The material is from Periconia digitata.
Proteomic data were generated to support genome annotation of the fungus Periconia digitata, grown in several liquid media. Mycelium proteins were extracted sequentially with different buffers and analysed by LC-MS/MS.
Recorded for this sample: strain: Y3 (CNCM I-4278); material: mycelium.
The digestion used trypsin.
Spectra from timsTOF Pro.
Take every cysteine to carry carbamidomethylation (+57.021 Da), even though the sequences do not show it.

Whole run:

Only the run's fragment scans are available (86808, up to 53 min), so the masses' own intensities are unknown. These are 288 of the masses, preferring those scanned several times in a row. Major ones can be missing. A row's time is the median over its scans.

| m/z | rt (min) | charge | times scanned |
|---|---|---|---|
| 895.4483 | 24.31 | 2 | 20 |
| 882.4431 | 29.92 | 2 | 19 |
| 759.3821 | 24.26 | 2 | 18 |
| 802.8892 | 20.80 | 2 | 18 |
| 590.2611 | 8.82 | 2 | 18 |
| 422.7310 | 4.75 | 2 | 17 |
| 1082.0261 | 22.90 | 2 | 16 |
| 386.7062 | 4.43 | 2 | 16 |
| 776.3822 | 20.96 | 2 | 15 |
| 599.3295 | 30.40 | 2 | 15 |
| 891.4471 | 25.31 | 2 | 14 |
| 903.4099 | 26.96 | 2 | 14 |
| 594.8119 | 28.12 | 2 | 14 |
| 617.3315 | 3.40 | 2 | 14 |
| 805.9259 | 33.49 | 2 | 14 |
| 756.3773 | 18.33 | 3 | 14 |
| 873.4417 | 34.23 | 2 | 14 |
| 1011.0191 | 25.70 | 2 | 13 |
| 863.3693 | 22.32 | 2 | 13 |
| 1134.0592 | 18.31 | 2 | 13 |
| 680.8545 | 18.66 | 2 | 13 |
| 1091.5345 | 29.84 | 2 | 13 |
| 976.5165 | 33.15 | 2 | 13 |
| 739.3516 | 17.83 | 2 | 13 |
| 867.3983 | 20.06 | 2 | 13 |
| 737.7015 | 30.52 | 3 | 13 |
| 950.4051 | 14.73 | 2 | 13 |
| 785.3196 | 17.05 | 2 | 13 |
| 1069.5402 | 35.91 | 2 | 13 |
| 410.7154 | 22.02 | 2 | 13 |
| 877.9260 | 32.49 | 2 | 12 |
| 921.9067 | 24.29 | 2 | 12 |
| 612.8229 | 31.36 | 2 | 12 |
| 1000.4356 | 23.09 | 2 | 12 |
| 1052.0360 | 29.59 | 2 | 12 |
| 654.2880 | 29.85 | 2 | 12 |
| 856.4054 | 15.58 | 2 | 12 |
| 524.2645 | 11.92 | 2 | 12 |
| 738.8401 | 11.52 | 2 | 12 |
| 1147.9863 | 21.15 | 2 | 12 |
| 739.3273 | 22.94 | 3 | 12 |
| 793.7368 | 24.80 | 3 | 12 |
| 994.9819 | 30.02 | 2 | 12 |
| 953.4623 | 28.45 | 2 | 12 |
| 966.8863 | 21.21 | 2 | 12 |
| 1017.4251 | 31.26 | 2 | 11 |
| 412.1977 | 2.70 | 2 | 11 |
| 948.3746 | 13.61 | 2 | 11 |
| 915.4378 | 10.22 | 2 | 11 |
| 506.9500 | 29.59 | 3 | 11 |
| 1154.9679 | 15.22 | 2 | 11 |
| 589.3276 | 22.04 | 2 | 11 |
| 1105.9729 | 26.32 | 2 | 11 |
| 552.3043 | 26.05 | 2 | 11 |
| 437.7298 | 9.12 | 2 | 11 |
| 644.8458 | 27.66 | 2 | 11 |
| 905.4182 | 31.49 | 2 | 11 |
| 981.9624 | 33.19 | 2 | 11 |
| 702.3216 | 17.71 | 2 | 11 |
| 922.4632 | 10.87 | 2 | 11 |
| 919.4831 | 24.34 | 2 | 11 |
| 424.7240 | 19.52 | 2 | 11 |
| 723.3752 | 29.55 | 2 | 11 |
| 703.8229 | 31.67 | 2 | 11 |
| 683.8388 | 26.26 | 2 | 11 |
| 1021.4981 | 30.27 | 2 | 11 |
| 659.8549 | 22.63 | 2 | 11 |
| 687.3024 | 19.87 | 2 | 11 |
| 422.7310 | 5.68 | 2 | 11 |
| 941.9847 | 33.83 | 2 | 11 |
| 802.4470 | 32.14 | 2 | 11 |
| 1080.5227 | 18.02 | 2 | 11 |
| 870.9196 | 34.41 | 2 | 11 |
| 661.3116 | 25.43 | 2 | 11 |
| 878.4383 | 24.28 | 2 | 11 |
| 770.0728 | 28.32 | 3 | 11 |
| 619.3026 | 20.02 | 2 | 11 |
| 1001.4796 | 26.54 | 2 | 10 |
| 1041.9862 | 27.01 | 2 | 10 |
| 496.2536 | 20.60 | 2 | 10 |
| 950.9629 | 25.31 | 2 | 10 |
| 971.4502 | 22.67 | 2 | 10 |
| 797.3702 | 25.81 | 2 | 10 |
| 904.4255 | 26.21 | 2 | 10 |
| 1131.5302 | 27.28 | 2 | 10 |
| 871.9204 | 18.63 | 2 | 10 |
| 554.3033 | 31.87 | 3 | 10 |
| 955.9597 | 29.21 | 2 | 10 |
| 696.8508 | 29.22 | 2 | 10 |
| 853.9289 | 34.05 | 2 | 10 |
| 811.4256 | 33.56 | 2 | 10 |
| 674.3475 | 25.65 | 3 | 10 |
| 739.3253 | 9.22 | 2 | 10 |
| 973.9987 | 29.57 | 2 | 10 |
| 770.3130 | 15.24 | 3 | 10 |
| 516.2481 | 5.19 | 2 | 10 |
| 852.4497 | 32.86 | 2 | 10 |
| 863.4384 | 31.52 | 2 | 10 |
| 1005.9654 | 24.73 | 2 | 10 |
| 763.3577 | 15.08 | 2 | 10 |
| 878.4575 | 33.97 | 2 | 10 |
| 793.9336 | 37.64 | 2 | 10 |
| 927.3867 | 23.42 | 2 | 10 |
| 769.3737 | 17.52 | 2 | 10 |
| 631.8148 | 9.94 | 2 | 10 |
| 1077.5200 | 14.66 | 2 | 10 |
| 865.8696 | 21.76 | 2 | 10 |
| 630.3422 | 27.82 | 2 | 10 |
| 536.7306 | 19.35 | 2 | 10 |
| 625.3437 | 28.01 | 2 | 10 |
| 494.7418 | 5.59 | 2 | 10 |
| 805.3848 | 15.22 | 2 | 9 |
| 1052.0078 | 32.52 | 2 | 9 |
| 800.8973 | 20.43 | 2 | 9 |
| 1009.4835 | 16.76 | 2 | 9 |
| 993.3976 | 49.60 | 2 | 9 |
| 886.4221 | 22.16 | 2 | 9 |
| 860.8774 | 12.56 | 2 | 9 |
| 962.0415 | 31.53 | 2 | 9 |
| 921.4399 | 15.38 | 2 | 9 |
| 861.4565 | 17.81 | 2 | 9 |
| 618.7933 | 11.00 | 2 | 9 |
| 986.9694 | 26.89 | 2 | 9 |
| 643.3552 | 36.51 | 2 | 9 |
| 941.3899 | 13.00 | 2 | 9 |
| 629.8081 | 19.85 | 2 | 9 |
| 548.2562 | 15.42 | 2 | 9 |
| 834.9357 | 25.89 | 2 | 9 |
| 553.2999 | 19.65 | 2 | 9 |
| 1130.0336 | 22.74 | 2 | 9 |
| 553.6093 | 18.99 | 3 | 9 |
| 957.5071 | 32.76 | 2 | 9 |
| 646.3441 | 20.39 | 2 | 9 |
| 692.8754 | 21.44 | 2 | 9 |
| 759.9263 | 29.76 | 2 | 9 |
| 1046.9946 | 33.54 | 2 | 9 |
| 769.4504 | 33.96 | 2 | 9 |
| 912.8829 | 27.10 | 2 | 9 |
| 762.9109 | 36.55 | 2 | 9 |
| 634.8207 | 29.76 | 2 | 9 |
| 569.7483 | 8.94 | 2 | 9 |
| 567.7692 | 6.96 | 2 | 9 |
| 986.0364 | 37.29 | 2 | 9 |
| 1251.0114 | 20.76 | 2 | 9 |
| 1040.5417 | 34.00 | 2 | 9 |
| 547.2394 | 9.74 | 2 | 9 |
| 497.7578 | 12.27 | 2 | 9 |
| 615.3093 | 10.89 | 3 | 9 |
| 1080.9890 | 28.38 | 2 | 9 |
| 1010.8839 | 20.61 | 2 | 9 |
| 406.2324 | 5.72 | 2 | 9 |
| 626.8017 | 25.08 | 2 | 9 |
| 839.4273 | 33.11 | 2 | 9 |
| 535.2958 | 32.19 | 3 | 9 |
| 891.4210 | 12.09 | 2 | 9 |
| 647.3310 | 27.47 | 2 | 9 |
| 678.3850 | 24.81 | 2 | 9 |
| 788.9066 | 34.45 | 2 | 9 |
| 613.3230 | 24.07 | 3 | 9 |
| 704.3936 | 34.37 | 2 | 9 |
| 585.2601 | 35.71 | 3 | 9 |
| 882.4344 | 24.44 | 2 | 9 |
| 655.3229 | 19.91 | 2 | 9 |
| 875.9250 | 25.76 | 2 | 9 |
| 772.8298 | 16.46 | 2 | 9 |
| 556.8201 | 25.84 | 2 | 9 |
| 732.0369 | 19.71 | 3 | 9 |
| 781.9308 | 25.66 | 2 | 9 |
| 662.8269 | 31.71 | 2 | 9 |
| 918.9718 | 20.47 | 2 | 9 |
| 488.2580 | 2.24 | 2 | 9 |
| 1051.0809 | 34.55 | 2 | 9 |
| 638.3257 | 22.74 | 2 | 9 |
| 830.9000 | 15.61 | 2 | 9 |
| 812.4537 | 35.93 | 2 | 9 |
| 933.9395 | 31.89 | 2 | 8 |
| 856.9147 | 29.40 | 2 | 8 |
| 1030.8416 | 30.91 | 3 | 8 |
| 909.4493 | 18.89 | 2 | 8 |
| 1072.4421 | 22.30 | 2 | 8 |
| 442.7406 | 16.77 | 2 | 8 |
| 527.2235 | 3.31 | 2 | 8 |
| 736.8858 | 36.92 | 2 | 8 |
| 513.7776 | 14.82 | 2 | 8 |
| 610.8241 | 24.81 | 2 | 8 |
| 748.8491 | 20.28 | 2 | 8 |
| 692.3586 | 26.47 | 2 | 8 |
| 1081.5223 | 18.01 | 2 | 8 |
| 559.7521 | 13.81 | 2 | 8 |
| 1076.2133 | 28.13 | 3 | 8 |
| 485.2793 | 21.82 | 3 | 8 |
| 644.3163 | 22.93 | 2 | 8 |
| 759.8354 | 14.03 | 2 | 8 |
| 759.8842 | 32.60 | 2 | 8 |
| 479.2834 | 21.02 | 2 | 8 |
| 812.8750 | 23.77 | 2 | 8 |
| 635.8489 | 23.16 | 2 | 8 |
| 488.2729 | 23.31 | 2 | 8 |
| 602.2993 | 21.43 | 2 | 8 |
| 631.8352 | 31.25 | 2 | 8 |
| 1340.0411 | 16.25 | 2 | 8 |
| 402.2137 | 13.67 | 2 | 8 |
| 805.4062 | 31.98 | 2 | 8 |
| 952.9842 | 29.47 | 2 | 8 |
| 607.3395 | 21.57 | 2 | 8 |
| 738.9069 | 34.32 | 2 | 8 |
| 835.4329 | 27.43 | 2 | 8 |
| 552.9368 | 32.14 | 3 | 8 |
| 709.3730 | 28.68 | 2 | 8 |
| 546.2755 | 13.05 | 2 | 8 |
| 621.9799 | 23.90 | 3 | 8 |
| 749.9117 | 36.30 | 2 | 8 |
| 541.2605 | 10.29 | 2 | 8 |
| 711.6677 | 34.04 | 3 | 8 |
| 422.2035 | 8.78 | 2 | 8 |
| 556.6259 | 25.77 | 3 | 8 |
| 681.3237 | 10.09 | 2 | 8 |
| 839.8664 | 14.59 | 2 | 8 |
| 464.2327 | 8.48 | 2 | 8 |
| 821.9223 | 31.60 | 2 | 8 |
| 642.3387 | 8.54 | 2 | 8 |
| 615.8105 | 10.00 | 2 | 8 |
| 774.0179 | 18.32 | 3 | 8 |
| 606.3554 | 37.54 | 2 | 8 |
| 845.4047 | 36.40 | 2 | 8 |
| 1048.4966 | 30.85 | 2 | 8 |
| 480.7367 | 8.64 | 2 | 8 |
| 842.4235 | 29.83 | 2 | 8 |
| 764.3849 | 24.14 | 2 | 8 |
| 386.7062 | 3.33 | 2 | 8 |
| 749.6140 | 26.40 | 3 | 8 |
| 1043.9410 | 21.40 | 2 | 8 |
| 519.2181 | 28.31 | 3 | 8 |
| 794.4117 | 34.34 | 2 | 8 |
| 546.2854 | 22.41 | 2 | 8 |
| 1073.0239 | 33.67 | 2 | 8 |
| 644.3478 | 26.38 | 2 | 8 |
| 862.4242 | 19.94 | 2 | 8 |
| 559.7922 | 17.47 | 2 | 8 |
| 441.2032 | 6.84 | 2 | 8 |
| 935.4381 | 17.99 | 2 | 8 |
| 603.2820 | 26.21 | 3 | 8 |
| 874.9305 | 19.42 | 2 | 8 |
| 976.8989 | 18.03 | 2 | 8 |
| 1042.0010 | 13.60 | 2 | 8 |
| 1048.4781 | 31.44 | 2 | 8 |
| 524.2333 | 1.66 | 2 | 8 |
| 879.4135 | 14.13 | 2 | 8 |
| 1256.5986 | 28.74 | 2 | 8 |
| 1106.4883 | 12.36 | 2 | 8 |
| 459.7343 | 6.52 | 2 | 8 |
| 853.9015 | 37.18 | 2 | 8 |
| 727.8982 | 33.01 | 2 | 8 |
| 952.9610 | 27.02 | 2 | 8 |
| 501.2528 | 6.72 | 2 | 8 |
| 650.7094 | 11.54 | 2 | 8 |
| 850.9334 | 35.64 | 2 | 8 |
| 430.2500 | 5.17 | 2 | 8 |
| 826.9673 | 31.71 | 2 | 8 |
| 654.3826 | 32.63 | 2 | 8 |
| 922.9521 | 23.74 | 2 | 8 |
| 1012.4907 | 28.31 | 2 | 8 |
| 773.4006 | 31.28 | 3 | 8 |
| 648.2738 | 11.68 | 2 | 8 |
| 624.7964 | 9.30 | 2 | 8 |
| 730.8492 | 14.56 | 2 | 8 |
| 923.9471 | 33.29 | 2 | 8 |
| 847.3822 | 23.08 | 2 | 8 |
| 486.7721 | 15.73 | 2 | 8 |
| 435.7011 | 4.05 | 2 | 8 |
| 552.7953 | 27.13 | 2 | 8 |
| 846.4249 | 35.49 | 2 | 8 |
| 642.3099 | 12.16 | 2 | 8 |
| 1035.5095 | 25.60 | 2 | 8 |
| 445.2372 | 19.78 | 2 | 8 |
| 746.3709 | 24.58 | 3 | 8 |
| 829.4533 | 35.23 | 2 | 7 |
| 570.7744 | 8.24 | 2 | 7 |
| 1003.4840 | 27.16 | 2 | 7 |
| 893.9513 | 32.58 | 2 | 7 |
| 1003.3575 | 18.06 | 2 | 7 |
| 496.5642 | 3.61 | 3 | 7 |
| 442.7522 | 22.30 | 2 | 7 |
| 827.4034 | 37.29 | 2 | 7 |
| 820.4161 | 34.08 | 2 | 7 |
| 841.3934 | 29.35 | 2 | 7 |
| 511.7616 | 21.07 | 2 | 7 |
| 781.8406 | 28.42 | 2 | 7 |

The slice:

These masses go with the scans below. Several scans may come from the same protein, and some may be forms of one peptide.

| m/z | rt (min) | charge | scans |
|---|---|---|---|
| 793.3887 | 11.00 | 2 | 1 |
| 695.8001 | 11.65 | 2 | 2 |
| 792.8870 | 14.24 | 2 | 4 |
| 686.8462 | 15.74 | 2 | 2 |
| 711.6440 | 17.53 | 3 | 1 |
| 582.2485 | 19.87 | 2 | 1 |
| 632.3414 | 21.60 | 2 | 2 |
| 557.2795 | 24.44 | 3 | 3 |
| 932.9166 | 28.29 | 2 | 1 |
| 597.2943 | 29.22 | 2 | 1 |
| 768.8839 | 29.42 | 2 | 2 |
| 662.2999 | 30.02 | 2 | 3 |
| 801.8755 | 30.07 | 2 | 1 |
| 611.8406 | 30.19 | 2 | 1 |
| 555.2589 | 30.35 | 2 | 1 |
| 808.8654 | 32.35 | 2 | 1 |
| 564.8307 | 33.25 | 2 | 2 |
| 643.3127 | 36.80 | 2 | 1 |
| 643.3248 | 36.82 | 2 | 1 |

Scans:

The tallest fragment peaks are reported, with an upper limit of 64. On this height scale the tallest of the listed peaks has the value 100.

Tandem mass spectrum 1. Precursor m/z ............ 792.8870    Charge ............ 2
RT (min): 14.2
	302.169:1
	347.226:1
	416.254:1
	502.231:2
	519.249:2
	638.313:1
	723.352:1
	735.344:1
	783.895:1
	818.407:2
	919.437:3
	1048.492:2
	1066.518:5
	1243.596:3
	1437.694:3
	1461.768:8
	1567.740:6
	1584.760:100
Sequences that fit:
#1 FGLSNPQGNHGESIK (weak, 60%)
Source protein: Mannosyl-oligosaccharide glucosidase (PDIGIT_LOCUS1447, A0A9W4XE08), if the peptide is right
Ions assigned:
1066.52 y10
1437.69 y14
502.23 b5-NH3
519.25 b5
783.90 prec-H2O^2
347.23 y3

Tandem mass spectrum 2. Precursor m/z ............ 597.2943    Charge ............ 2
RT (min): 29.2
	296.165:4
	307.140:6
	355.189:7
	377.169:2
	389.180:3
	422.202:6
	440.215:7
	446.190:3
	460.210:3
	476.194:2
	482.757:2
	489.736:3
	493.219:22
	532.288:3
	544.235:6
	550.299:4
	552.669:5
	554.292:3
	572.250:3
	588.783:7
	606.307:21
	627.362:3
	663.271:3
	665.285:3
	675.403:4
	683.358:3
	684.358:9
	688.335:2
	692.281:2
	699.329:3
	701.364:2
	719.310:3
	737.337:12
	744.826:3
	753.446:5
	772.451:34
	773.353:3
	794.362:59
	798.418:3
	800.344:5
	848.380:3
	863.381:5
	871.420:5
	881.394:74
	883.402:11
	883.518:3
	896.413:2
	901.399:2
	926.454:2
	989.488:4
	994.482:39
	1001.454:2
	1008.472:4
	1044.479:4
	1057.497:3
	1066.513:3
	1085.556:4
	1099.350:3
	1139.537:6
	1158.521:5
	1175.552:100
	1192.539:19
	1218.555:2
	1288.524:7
Sequences that fit:
#1 QALSGMLWCK (very strong, 99%)
Source protein: Mannosyl-oligosaccharide glucosidase (PDIGIT_LOCUS1447, A0A9W4XE08)
Ions assigned:
881.39 y7
794.36 y6
994.48 y8
493.22 y3
606.31 y4
737.34 y5
440.22 b5-NH3
588.78 prec-NH3^2
307.14 y2
863.38 y7-H2O
296.17 b3-NH3
683.36 b7-H2O
389.18 y6-NH3^2
476.19 y3-NH3
701.36 b7

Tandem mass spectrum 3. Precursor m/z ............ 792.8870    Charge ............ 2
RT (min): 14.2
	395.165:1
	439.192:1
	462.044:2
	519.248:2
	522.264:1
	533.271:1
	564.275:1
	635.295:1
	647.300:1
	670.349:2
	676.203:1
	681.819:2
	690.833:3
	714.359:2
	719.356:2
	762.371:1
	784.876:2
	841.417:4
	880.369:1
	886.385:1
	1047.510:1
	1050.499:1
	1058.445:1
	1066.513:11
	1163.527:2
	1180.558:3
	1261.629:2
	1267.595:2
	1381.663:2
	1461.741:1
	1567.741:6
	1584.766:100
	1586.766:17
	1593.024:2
Sequences that fit:
#1 FGLSNPQGNHGESIK (strong, 90%)
Source protein: Mannosyl-oligosaccharide glucosidase (PDIGIT_LOCUS1447, A0A9W4XE08)
Ions assigned:
1584.77 prec
1066.51 y10
841.42 y8
1180.56 y11
690.83 y13^2
1163.53 y11-NH3
670.35 y6
519.25 b5
1267.60 y12
719.36 y14^2

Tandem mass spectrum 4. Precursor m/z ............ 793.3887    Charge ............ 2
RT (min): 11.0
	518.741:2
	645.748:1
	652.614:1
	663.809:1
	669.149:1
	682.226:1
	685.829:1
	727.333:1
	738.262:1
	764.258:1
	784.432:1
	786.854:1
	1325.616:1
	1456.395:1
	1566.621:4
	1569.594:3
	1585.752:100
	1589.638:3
Sequences that fit:
#1 IVDEDKDAVNPENK (weak, 40%)
Source protein: Mannosyl-oligosaccharide glucosidase (PDIGIT_LOCUS1447, A0A9W4XE08), if the peptide is right
Ions assigned:
1325.62 b12

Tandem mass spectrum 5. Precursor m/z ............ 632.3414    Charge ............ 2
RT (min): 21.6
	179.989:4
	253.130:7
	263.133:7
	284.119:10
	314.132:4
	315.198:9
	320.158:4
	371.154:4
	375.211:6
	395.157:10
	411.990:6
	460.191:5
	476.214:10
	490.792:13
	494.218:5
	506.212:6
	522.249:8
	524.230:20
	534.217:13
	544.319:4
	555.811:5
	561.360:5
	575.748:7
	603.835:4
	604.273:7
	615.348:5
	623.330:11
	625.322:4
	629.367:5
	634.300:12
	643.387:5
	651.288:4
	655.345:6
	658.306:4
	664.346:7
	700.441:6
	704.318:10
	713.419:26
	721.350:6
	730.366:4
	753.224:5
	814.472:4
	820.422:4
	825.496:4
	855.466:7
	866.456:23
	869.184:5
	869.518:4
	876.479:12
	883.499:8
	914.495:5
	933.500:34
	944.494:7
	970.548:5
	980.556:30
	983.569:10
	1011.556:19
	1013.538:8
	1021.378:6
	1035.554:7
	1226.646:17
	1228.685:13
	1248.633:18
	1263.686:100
Sequences that fit:
#1 GPEPAPLHIVPH (very weak, 25%)
Source protein: Mannosyl-oligosaccharide glucosidase (PDIGIT_LOCUS1447, A0A9W4XE08), if the peptide is right
Ions assigned:
980.56 y9
1011.56 b10
490.79 y9^2
623.33 prec-H2O^2
284.12 b3
883.50 y8
253.13 y2
603.84 y11^2

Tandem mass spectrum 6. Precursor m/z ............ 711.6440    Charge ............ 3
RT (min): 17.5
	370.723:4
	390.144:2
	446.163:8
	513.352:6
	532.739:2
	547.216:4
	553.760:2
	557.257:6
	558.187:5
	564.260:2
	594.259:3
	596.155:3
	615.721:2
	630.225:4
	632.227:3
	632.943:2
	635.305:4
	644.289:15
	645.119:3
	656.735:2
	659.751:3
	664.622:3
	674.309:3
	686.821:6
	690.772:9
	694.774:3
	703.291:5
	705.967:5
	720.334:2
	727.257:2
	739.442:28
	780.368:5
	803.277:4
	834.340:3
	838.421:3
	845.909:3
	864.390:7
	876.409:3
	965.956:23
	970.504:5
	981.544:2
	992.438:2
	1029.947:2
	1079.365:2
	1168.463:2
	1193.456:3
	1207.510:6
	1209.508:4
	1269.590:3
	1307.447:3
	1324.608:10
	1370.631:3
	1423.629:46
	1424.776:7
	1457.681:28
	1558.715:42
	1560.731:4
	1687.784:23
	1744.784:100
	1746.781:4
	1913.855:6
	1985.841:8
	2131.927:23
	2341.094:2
Sequences that fit:
#1 SDWGETSTNGEDDPEPIKR (very strong, 99%)
Source protein: Mannosyl-oligosaccharide glucosidase (PDIGIT_LOCUS1447, A0A9W4XE08)
Ions assigned:
1744.78 y16
1558.72 y14
739.44 y6
1457.68 y13
965.96 y17^2
1687.78 y15
446.16 b4
864.39 y16-NH3^2
1913.86 y17-NH3
513.35 y4
705.97 prec-NH3^3
635.31 y11^2
1269.59 y11
1370.63 y12
720.33 y13-H2O^2

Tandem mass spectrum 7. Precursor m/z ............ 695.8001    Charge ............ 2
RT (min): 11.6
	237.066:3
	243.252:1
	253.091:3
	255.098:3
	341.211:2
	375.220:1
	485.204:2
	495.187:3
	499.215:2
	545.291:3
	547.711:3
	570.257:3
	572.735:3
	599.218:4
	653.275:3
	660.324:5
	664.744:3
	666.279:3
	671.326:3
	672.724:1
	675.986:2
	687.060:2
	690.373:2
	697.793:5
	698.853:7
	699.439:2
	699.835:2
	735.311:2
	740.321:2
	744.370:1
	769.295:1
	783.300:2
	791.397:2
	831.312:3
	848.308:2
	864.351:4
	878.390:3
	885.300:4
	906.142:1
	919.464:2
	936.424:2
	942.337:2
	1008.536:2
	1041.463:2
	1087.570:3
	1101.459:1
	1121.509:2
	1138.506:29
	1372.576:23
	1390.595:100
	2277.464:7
Sequences that fit:
#1 DHPYSMDVNGQK (strong, 90%)
Source protein: Mannosyl-oligosaccharide glucosidase (PDIGIT_LOCUS1447, A0A9W4XE08)
Ions assigned:
1390.60 prec
1138.51 y10
660.32 y6
545.29 y5
253.09 b2
878.39 y8
495.19 b4-H2O
1041.46 y9

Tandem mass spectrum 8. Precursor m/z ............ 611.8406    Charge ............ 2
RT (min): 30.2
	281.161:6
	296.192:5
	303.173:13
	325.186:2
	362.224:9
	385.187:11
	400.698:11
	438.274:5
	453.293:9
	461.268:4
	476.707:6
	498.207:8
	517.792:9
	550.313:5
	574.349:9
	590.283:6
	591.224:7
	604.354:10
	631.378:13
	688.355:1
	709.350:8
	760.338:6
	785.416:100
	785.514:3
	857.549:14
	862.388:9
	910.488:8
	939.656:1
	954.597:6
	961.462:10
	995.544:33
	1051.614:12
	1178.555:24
Sequences that fit:
#1 INPLPVADDLR (weak, 55%)
Source protein: Mannosyl-oligosaccharide glucosidase (PDIGIT_LOCUS1447, A0A9W4XE08), if the peptide is right
Ions assigned:
785.42 y7
995.54 y9
438.27 b4
325.19 b3
688.36 y6

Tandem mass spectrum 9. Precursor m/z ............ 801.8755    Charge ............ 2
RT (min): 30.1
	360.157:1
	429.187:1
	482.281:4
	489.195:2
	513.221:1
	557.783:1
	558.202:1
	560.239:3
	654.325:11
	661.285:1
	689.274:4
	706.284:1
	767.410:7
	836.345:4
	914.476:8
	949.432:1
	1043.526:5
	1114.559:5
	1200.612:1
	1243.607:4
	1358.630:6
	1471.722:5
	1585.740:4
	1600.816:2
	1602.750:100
Sequences that fit:
#1 MLDEAEFLGDHGIR (very strong, 99%)
Source protein: Mannosyl-oligosaccharide glucosidase (PDIGIT_LOCUS1447, A0A9W4XE08)
Ions assigned:
1602.75 prec
654.33 y6
914.48 y8
767.41 y7
1358.63 y12
1114.56 y10
1043.53 y9
1471.72 y13
689.27 b6
482.28 y4
836.35 b7
1243.61 y11
560.24 b5
489.20 b4
949.43 b8
360.16 b3
557.78 y10^2
661.29 a6

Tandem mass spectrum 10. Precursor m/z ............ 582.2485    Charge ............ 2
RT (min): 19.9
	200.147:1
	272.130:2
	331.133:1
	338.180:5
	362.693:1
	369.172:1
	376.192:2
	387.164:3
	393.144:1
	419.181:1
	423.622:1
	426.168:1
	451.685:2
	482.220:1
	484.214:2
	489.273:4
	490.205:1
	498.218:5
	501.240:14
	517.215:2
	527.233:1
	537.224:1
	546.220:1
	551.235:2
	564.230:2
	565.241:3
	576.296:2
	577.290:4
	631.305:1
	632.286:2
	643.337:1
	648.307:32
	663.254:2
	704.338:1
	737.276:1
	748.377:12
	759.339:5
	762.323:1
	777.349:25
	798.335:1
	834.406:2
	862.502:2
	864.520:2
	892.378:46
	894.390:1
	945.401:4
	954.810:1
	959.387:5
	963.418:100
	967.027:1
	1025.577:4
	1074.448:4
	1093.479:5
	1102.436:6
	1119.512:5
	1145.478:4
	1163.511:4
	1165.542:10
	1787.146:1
Sequences that fit:
#1 AEADEFYYR (very strong, 99%)
Source protein: Mannosyl-oligosaccharide glucosidase (PDIGIT_LOCUS1447, A0A9W4XE08)
Ions assigned:
963.42 y7
892.38 y6
648.31 y4
777.35 y5
501.24 y3
759.34 y5-H2O
338.18 y2
945.40 y7-H2O
1074.45 y8-H2O
663.25 b6
484.21 y3-NH3

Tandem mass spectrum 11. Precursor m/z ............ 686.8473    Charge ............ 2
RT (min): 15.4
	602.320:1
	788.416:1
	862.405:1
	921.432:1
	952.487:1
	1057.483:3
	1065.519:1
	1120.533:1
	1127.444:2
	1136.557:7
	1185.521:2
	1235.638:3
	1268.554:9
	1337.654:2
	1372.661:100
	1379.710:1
Sequences that fit:
#1 HVANYVSDQLAR (strong, 90%)
Source protein: Mannosyl-oligosaccharide glucosidase (PDIGIT_LOCUS1447, A0A9W4XE08)
Ions assigned:
1136.56 y10
1065.52 y9
788.42 y7
602.32 y5

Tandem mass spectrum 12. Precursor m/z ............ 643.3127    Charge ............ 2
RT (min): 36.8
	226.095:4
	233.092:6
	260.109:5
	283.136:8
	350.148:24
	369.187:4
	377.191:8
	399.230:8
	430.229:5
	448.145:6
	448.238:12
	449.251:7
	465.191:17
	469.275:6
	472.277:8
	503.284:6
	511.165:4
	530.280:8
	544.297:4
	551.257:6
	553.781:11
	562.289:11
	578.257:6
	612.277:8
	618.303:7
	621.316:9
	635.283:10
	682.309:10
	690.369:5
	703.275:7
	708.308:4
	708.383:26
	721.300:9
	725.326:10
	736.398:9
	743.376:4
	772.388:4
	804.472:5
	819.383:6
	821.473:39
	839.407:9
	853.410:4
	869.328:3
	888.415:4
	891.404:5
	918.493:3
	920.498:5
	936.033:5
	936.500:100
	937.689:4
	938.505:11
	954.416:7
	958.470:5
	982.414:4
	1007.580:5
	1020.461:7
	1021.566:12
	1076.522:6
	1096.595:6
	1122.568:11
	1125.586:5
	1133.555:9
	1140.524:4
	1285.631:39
Sequences that fit:
#1 YWDIFIETAK (strong, 90%)
Source protein: Mannosyl-oligosaccharide glucosidase (PDIGIT_LOCUS1447, A0A9W4XE08)
Ions assigned:
936.50 y8
1285.63 prec
821.47 y7
708.38 y6
350.15 b2
448.24 y4
1122.57 y9
725.33 b5
578.26 b4
503.28 internal IFIE
430.23 y4-H2O
544.30 y5-NH3
918.49 y8-H2O

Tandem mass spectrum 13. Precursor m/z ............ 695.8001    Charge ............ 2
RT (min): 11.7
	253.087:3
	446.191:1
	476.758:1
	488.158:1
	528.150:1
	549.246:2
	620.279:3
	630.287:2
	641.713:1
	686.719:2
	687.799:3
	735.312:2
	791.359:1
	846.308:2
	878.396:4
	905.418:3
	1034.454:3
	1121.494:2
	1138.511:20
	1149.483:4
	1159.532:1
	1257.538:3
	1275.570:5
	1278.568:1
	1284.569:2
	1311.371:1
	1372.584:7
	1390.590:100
Sequences that fit:
#1 DHPYSMDVNGQK (strong, 90%)
Source protein: Mannosyl-oligosaccharide glucosidase (PDIGIT_LOCUS1447, A0A9W4XE08)
Ions assigned:
1390.59 prec
1138.51 y10
1275.57 y11
878.40 y8
1121.49 y10-NH3
846.31 b7
791.36 y7

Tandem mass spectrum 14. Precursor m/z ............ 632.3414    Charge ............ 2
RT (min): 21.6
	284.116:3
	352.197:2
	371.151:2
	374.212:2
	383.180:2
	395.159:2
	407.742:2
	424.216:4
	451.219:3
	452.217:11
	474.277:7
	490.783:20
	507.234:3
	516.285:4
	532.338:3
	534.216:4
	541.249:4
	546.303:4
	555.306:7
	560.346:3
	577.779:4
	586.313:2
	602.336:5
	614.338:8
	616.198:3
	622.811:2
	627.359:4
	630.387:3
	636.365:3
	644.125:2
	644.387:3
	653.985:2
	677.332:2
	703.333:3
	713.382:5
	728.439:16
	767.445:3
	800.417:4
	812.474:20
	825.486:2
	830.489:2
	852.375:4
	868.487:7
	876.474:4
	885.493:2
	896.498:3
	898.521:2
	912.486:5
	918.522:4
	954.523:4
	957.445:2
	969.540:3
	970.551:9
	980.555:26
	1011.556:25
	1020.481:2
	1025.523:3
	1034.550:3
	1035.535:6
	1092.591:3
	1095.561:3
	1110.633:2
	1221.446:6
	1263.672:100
Sequences that fit:
#1 GPEPAPLHIVPH (very strong, 99%)
Source protein: Mannosyl-oligosaccharide glucosidase (PDIGIT_LOCUS1447, A0A9W4XE08)
Ions assigned:
1263.67 prec
980.56 y9
1011.56 b10
812.47 y7
490.78 y9^2
452.22 b5
555.31 y10^2
912.49 b9
602.34 y5
424.22 a5
546.30 y10-H2O^2
352.20 y3

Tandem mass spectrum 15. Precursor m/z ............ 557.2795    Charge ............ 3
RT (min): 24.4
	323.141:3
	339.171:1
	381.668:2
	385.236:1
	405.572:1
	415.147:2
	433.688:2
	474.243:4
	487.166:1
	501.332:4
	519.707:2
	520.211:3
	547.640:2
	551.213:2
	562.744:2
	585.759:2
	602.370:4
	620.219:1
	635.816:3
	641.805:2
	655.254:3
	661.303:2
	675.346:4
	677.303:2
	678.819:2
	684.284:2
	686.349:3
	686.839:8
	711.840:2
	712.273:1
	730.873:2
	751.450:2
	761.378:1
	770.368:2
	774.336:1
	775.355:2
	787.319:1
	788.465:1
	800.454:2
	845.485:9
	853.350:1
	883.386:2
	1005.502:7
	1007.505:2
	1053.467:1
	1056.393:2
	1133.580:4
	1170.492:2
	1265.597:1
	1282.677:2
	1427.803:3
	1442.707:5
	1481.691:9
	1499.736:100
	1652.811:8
Sequences that fit:
#1 GLGATHQCGWTGLIAK (very strong, 99%)
Source protein: Mannosyl-oligosaccharide glucosidase (PDIGIT_LOCUS1447, A0A9W4XE08)
Ions assigned:
1499.74 y14
845.49 y8
1005.50 y9
1442.71 y13
1133.58 y10
501.33 y5
635.82 y11^2
686.35 y12^2
661.30 b13-H2O^2
788.47 y7

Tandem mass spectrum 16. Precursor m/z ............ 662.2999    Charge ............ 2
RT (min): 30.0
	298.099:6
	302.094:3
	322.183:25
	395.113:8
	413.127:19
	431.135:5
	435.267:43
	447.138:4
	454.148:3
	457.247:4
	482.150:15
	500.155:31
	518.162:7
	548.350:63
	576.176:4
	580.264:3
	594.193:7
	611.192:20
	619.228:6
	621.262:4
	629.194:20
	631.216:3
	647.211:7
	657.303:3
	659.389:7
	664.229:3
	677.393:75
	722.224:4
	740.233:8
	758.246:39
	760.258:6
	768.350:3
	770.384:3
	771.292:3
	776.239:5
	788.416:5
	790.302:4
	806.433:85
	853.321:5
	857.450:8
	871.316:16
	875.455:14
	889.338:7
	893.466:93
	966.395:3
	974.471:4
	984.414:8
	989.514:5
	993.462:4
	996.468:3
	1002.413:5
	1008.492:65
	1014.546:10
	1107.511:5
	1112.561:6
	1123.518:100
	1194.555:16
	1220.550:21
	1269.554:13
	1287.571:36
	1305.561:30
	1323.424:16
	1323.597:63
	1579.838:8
Sequences that fit:
#1 EADDSEELLFR (very strong, 99%)
Source protein: Mannosyl-oligosaccharide glucosidase (PDIGIT_LOCUS1447, A0A9W4XE08)
Ions assigned:
1123.52 y9
893.47 y7
806.43 y6
677.39 y5
1008.49 y8
1323.60 prec
548.35 y4
435.27 y3
758.25 b7-H2O
500.16 b5-H2O
322.18 y2
629.19 b6-H2O
413.13 b4-H2O
1194.56 y10
871.32 b8-H2O
875.46 y7-H2O
984.41 b9-H2O
659.39 y5-H2O
518.16 b5
647.21 b6
889.34 b8
298.10 b3-H2O
1002.41 b9
788.42 y6-H2O
431.14 b4
302.09 internal ADD

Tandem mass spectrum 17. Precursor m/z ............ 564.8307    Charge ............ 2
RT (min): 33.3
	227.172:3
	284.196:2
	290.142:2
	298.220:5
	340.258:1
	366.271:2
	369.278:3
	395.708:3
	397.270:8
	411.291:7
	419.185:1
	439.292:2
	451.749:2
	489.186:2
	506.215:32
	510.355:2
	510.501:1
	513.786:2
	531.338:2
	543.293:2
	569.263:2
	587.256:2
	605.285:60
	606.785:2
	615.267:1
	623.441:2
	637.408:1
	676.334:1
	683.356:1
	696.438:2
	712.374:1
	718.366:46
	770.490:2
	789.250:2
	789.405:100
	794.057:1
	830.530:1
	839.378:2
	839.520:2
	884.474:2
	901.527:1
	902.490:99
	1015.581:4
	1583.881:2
Sequences that fit:
#1 LLLALVSEDR (very strong, 99%)
Source protein: Mannosyl-oligosaccharide glucosidase (PDIGIT_LOCUS1447, A0A9W4XE08)
Ions assigned:
789.41 y7
902.49 y8
605.29 y5
718.37 y6
506.22 y4
411.29 b4
1015.58 y9
227.17 b2
489.19 y4-NH3
623.44 b6
884.47 y8-H2O
451.75 y8^2
839.52 b8
290.14 y2
284.20 internal ALV
419.19 y3
340.26 b3

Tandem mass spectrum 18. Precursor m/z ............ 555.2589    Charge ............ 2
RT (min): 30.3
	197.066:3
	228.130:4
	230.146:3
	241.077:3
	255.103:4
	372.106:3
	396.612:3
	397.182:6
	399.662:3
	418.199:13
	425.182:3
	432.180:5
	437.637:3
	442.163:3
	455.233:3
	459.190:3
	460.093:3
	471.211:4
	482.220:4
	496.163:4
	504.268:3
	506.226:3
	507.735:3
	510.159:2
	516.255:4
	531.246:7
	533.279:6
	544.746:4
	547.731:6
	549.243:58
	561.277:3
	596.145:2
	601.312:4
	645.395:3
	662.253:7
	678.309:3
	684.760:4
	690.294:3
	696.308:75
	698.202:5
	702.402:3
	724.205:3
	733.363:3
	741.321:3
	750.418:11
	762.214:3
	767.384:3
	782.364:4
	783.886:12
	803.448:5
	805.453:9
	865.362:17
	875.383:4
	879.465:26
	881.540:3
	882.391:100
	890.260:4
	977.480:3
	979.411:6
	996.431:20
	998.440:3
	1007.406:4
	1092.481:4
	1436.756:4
Sequences that fit:
#1 LNWFMENR (very strong, 99%)
Source protein: Mannosyl-oligosaccharide glucosidase (PDIGIT_LOCUS1447, A0A9W4XE08)
Ions assigned:
882.39 y6
696.31 y5
549.24 y4
996.43 y7
865.36 y6-NH3
418.20 y3
397.18 b3-NH3
533.28 a4
979.41 y7-NH3
228.13 b2
561.28 b4
678.31 y5-H2O

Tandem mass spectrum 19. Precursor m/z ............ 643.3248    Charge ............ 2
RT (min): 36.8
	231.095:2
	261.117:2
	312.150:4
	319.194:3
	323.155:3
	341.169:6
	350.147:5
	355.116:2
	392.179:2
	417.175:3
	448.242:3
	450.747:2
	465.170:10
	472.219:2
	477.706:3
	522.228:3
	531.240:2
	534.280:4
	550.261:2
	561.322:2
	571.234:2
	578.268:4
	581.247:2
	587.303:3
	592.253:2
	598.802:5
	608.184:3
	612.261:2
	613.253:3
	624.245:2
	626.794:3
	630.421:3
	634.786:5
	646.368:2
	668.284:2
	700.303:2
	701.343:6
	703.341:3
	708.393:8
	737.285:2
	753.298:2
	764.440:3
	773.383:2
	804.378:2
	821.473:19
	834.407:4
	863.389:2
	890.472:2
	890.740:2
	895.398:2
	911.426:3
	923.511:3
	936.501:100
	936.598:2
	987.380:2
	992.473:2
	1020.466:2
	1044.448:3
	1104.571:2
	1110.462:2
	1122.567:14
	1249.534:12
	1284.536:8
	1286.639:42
The same precursor as scan 12 and at about the same time. Recurring here: scan 12's b2, b4, y4, y6, y7, y8 and y9.
Sequences that fit:
#1 YWDIFIETAK (very strong, 99%)
Source protein: Mannosyl-oligosaccharide glucosidase (PDIGIT_LOCUS1447, A0A9W4XE08)
Ions assigned:
936.50 y8
821.47 y7
1122.57 y9
465.17 b3
708.39 y6
350.15 b2
578.27 b4
448.24 y4
319.19 y3
550.26 a4
561.32 y5
231.10 internal ET
1104.57 y9-H2O

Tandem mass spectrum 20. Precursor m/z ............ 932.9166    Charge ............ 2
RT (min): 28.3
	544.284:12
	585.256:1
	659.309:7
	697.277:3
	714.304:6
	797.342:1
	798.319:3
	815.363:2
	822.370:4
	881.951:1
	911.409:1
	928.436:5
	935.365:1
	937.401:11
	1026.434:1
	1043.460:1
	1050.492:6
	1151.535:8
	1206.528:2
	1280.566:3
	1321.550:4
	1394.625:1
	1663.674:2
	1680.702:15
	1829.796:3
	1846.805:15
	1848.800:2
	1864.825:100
Sequences that fit:
#1 AINDGNETLDYDPNWK (very strong, 99%)
Source protein: Mannosyl-oligosaccharide glucosidase (PDIGIT_LOCUS1447, A0A9W4XE08)
Ions assigned:
1864.83 prec
1680.70 y14
544.28 y4
937.40 y7
1151.54 y9
659.31 y5
714.30 b7
1050.49 y8
928.44 b9
1321.55 b12
822.37 y6
1280.57 y10
697.28 b7-NH3
798.32 b8-NH3
815.36 b8
1663.67 y14-NH3
1206.53 b11
585.26 b6
797.34 b8-H2O
911.41 b9-NH3
1043.46 b10
1026.43 b10-NH3
1394.63 y11

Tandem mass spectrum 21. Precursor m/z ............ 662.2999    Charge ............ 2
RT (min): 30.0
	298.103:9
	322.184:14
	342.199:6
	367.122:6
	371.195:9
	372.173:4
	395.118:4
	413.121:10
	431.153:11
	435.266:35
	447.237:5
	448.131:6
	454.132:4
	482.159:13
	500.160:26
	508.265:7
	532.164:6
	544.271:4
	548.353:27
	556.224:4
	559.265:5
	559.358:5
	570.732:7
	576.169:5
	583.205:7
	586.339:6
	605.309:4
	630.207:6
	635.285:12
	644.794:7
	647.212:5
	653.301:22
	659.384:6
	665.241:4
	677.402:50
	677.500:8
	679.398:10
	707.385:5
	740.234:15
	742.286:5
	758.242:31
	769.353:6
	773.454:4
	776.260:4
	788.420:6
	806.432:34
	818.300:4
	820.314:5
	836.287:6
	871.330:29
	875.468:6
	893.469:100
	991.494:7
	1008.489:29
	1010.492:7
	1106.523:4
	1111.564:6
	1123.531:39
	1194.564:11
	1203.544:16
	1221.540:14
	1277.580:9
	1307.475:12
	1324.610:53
Same precursor as scan 16 and at about the same time. Recurring here: scan 16's y3, y4, y5, y6, y7, y8, y9 and y10.
Sequences that fit:
#1 EADDSEELLFR (very strong, 99%)
Source protein: Mannosyl-oligosaccharide glucosidase (PDIGIT_LOCUS1447, A0A9W4XE08)
Ions assigned:
893.47 y7
677.40 y5
1123.53 y9
435.27 y3
806.43 y6
758.24 b7-H2O
871.33 b8-H2O
1008.49 y8
548.35 y4
500.16 b5-H2O
653.30 prec-H2O^2
322.18 y2
1194.56 y10
298.10 b3-H2O
659.38 y5-H2O
788.42 y6-H2O
875.47 y7-H2O
647.21 b6
447.24 y7^2
372.17 internal EEL
776.26 b7

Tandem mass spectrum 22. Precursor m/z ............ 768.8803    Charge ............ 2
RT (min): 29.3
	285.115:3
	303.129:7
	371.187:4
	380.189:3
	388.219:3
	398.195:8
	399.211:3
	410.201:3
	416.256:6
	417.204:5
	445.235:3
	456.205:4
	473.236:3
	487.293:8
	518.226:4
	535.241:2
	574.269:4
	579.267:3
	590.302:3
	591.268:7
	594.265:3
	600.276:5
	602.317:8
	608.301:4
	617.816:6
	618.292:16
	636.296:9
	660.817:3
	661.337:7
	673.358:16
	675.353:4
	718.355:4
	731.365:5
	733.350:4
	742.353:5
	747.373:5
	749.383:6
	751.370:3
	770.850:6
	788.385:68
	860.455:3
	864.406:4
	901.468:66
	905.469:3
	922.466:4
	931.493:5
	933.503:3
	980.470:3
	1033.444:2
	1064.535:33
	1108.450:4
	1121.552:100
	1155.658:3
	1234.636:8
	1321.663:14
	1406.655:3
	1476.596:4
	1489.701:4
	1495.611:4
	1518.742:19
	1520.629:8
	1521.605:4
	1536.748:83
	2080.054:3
Sequences that fit:
#1 TNSIGYLDADALQR (very strong, 99%)
Source protein: Mannosyl-oligosaccharide glucosidase (PDIGIT_LOCUS1447, A0A9W4XE08)
Ions assigned:
1121.55 y10
1536.75 prec
788.39 y7
901.47 y8
1064.54 y9
618.29 b6-H2O
673.36 y6
1321.66 y12
636.30 b6
487.29 y4
602.32 y5
398.20 b4-H2O
1234.64 y11
303.13 b3
661.34 y12^2
749.38 b7
617.82 y11^2
416.26 y3
731.37 b7-H2O
608.30 a6
864.41 b8
718.36 y13^2
456.21 b5-NH3
473.24 b5
445.24 a5
285.12 b3-H2O
1033.44 b10-NH3

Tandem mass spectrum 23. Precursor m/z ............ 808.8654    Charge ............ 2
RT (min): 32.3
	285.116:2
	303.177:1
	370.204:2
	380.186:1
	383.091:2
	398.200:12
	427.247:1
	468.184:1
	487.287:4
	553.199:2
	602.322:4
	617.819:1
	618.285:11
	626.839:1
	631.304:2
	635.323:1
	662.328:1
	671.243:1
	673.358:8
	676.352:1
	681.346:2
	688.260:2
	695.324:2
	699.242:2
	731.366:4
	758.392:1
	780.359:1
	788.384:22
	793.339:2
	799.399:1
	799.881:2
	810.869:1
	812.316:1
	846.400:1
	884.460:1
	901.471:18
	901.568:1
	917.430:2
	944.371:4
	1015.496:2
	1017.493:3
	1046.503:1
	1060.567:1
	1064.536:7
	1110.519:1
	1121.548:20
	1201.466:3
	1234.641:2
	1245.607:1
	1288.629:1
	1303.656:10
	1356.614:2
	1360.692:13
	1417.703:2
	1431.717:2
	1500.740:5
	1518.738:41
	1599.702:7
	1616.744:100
Relative to scan 22, this peptide measures about 79.97 Da heavier. Recurring here: scan 22's y5, y6, y7, y8, y9, y10, y11 and y11^2. Moved by the same mass: scan 22's b3 to 383.09, b5 to 553.20, b8 to 944.37.
Sequences that fit:
#1 TNS[+79.9663]IGYLDADALQR (moderate, 80%)
#2 T[+79.9663]NSIGYLDADALQR (very weak, 20%)
Source protein: Mannosyl-oligosaccharide glucosidase (PDIGIT_LOCUS1447, A0A9W4XE08)
Ions assigned, assuming the first:
788.38 y7
1121.55 y10
901.47 y8
398.20 b4-H3PO4
618.29 b6-H3PO4
1303.66 y12-H3PO4
673.36 y6
1064.54 y9
731.37 b7-H3PO4
944.37 b8
602.32 y5
487.29 y4
1201.47 b11
699.24 b6-NH3
917.43 b9-H3PO4
285.12 b3-H3PO4
553.20 b5
1234.64 y11
1417.70 y13-H3PO4
383.09 b3
812.32 b7-NH3
846.40 b8-H3PO4
1046.50 y9-H2O
303.18 y2
617.82 y11^2
884.46 y8-NH3

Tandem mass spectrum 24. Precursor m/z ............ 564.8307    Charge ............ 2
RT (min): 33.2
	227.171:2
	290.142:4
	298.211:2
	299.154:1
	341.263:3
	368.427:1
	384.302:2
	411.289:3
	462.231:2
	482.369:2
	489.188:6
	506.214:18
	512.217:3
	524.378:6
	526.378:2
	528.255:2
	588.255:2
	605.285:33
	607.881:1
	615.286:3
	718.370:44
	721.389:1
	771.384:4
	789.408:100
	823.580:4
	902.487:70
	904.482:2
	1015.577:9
The same precursor as scan 17 and at about the same time. Recurring here: that scan's b4, y2, y4, y5, y6, y7, y8 and y9.
Sequences that fit:
#1 LLLALVSEDR (very strong, 99%)
Source protein: Mannosyl-oligosaccharide glucosidase (PDIGIT_LOCUS1447, A0A9W4XE08)
Ions assigned:
789.41 y7
902.49 y8
718.37 y6
605.29 y5
506.21 y4
1015.58 y9
524.38 b5
489.19 y4-NH3
771.38 y7-H2O
290.14 y2
411.29 b4
227.17 b2
298.21 internal LLA
588.26 y5-NH3

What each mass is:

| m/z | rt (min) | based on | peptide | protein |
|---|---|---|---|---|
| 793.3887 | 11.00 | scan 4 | IVDEDKDAVNPENK (only a guess) | Mannosyl-oligosaccharide glucosidase (A0A9W4XE08), if the peptide is right |
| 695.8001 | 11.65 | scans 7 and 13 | DHPYSMDVNGQK | Mannosyl-oligosaccharide glucosidase (A0A9W4XE08) |
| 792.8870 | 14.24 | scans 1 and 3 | FGLSNPQGNHGESIK | Mannosyl-oligosaccharide glucosidase (A0A9W4XE08) |
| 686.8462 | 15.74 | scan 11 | HVANYVSDQLAR | Mannosyl-oligosaccharide glucosidase (A0A9W4XE08) |
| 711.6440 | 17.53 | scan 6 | SDWGETSTNGEDDPEPIKR | Mannosyl-oligosaccharide glucosidase (A0A9W4XE08) |
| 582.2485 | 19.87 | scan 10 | AEADEFYYR | Mannosyl-oligosaccharide glucosidase (A0A9W4XE08) |
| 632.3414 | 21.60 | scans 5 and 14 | GPEPAPLHIVPH | Mannosyl-oligosaccharide glucosidase (A0A9W4XE08) |
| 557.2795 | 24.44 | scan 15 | GLGATHQCGWTGLIAK | Mannosyl-oligosaccharide glucosidase (A0A9W4XE08) |
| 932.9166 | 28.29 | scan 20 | AINDGNETLDYDPNWK | Mannosyl-oligosaccharide glucosidase (A0A9W4XE08) |
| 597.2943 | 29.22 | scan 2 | QALSGMLWCK | Mannosyl-oligosaccharide glucosidase (A0A9W4XE08) |
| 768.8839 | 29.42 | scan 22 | TNSIGYLDADALQR | Mannosyl-oligosaccharide glucosidase (A0A9W4XE08) |
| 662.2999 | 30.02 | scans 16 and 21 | EADDSEELLFR | Mannosyl-oligosaccharide glucosidase (A0A9W4XE08) |
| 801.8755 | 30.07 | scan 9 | MLDEAEFLGDHGIR | Mannosyl-oligosaccharide glucosidase (A0A9W4XE08) |
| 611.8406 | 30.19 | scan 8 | INPLPVADDLR (uncertain) | Mannosyl-oligosaccharide glucosidase (A0A9W4XE08), if the peptide is right |
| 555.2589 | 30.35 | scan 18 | LNWFMENR | Mannosyl-oligosaccharide glucosidase (A0A9W4XE08) |
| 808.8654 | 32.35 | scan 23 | TNS[+79.9663]IGYLDADALQR (site uncertain) | Mannosyl-oligosaccharide glucosidase (A0A9W4XE08) |
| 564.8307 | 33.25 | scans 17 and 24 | LLLALVSEDR | Mannosyl-oligosaccharide glucosidase (A0A9W4XE08) |
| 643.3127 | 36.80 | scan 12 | YWDIFIETAK | Mannosyl-oligosaccharide glucosidase (A0A9W4XE08) |
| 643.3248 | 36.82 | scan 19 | YWDIFIETAK | Mannosyl-oligosaccharide glucosidase (A0A9W4XE08) |

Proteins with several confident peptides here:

- Scans 2, 3, 6, 7, 9, 10, 11, 12, 13, 14, 15, 16, 17, 18, 19, 20, 21, 22, 23 and 24: 15 peptides of Mannosyl-oligosaccharide glucosidase (PDIGIT_LOCUS1447, A0A9W4XE08). These scans cover residues 102-116, 174-194, 201-212, 364-372, 388-397, 690-697, 717-726, 734-747, 755-766, 852-867, 883-898, 952-984 and 991-1002 of its 1030 residues. Scans 1, 4, 5 and 8 may belong here too.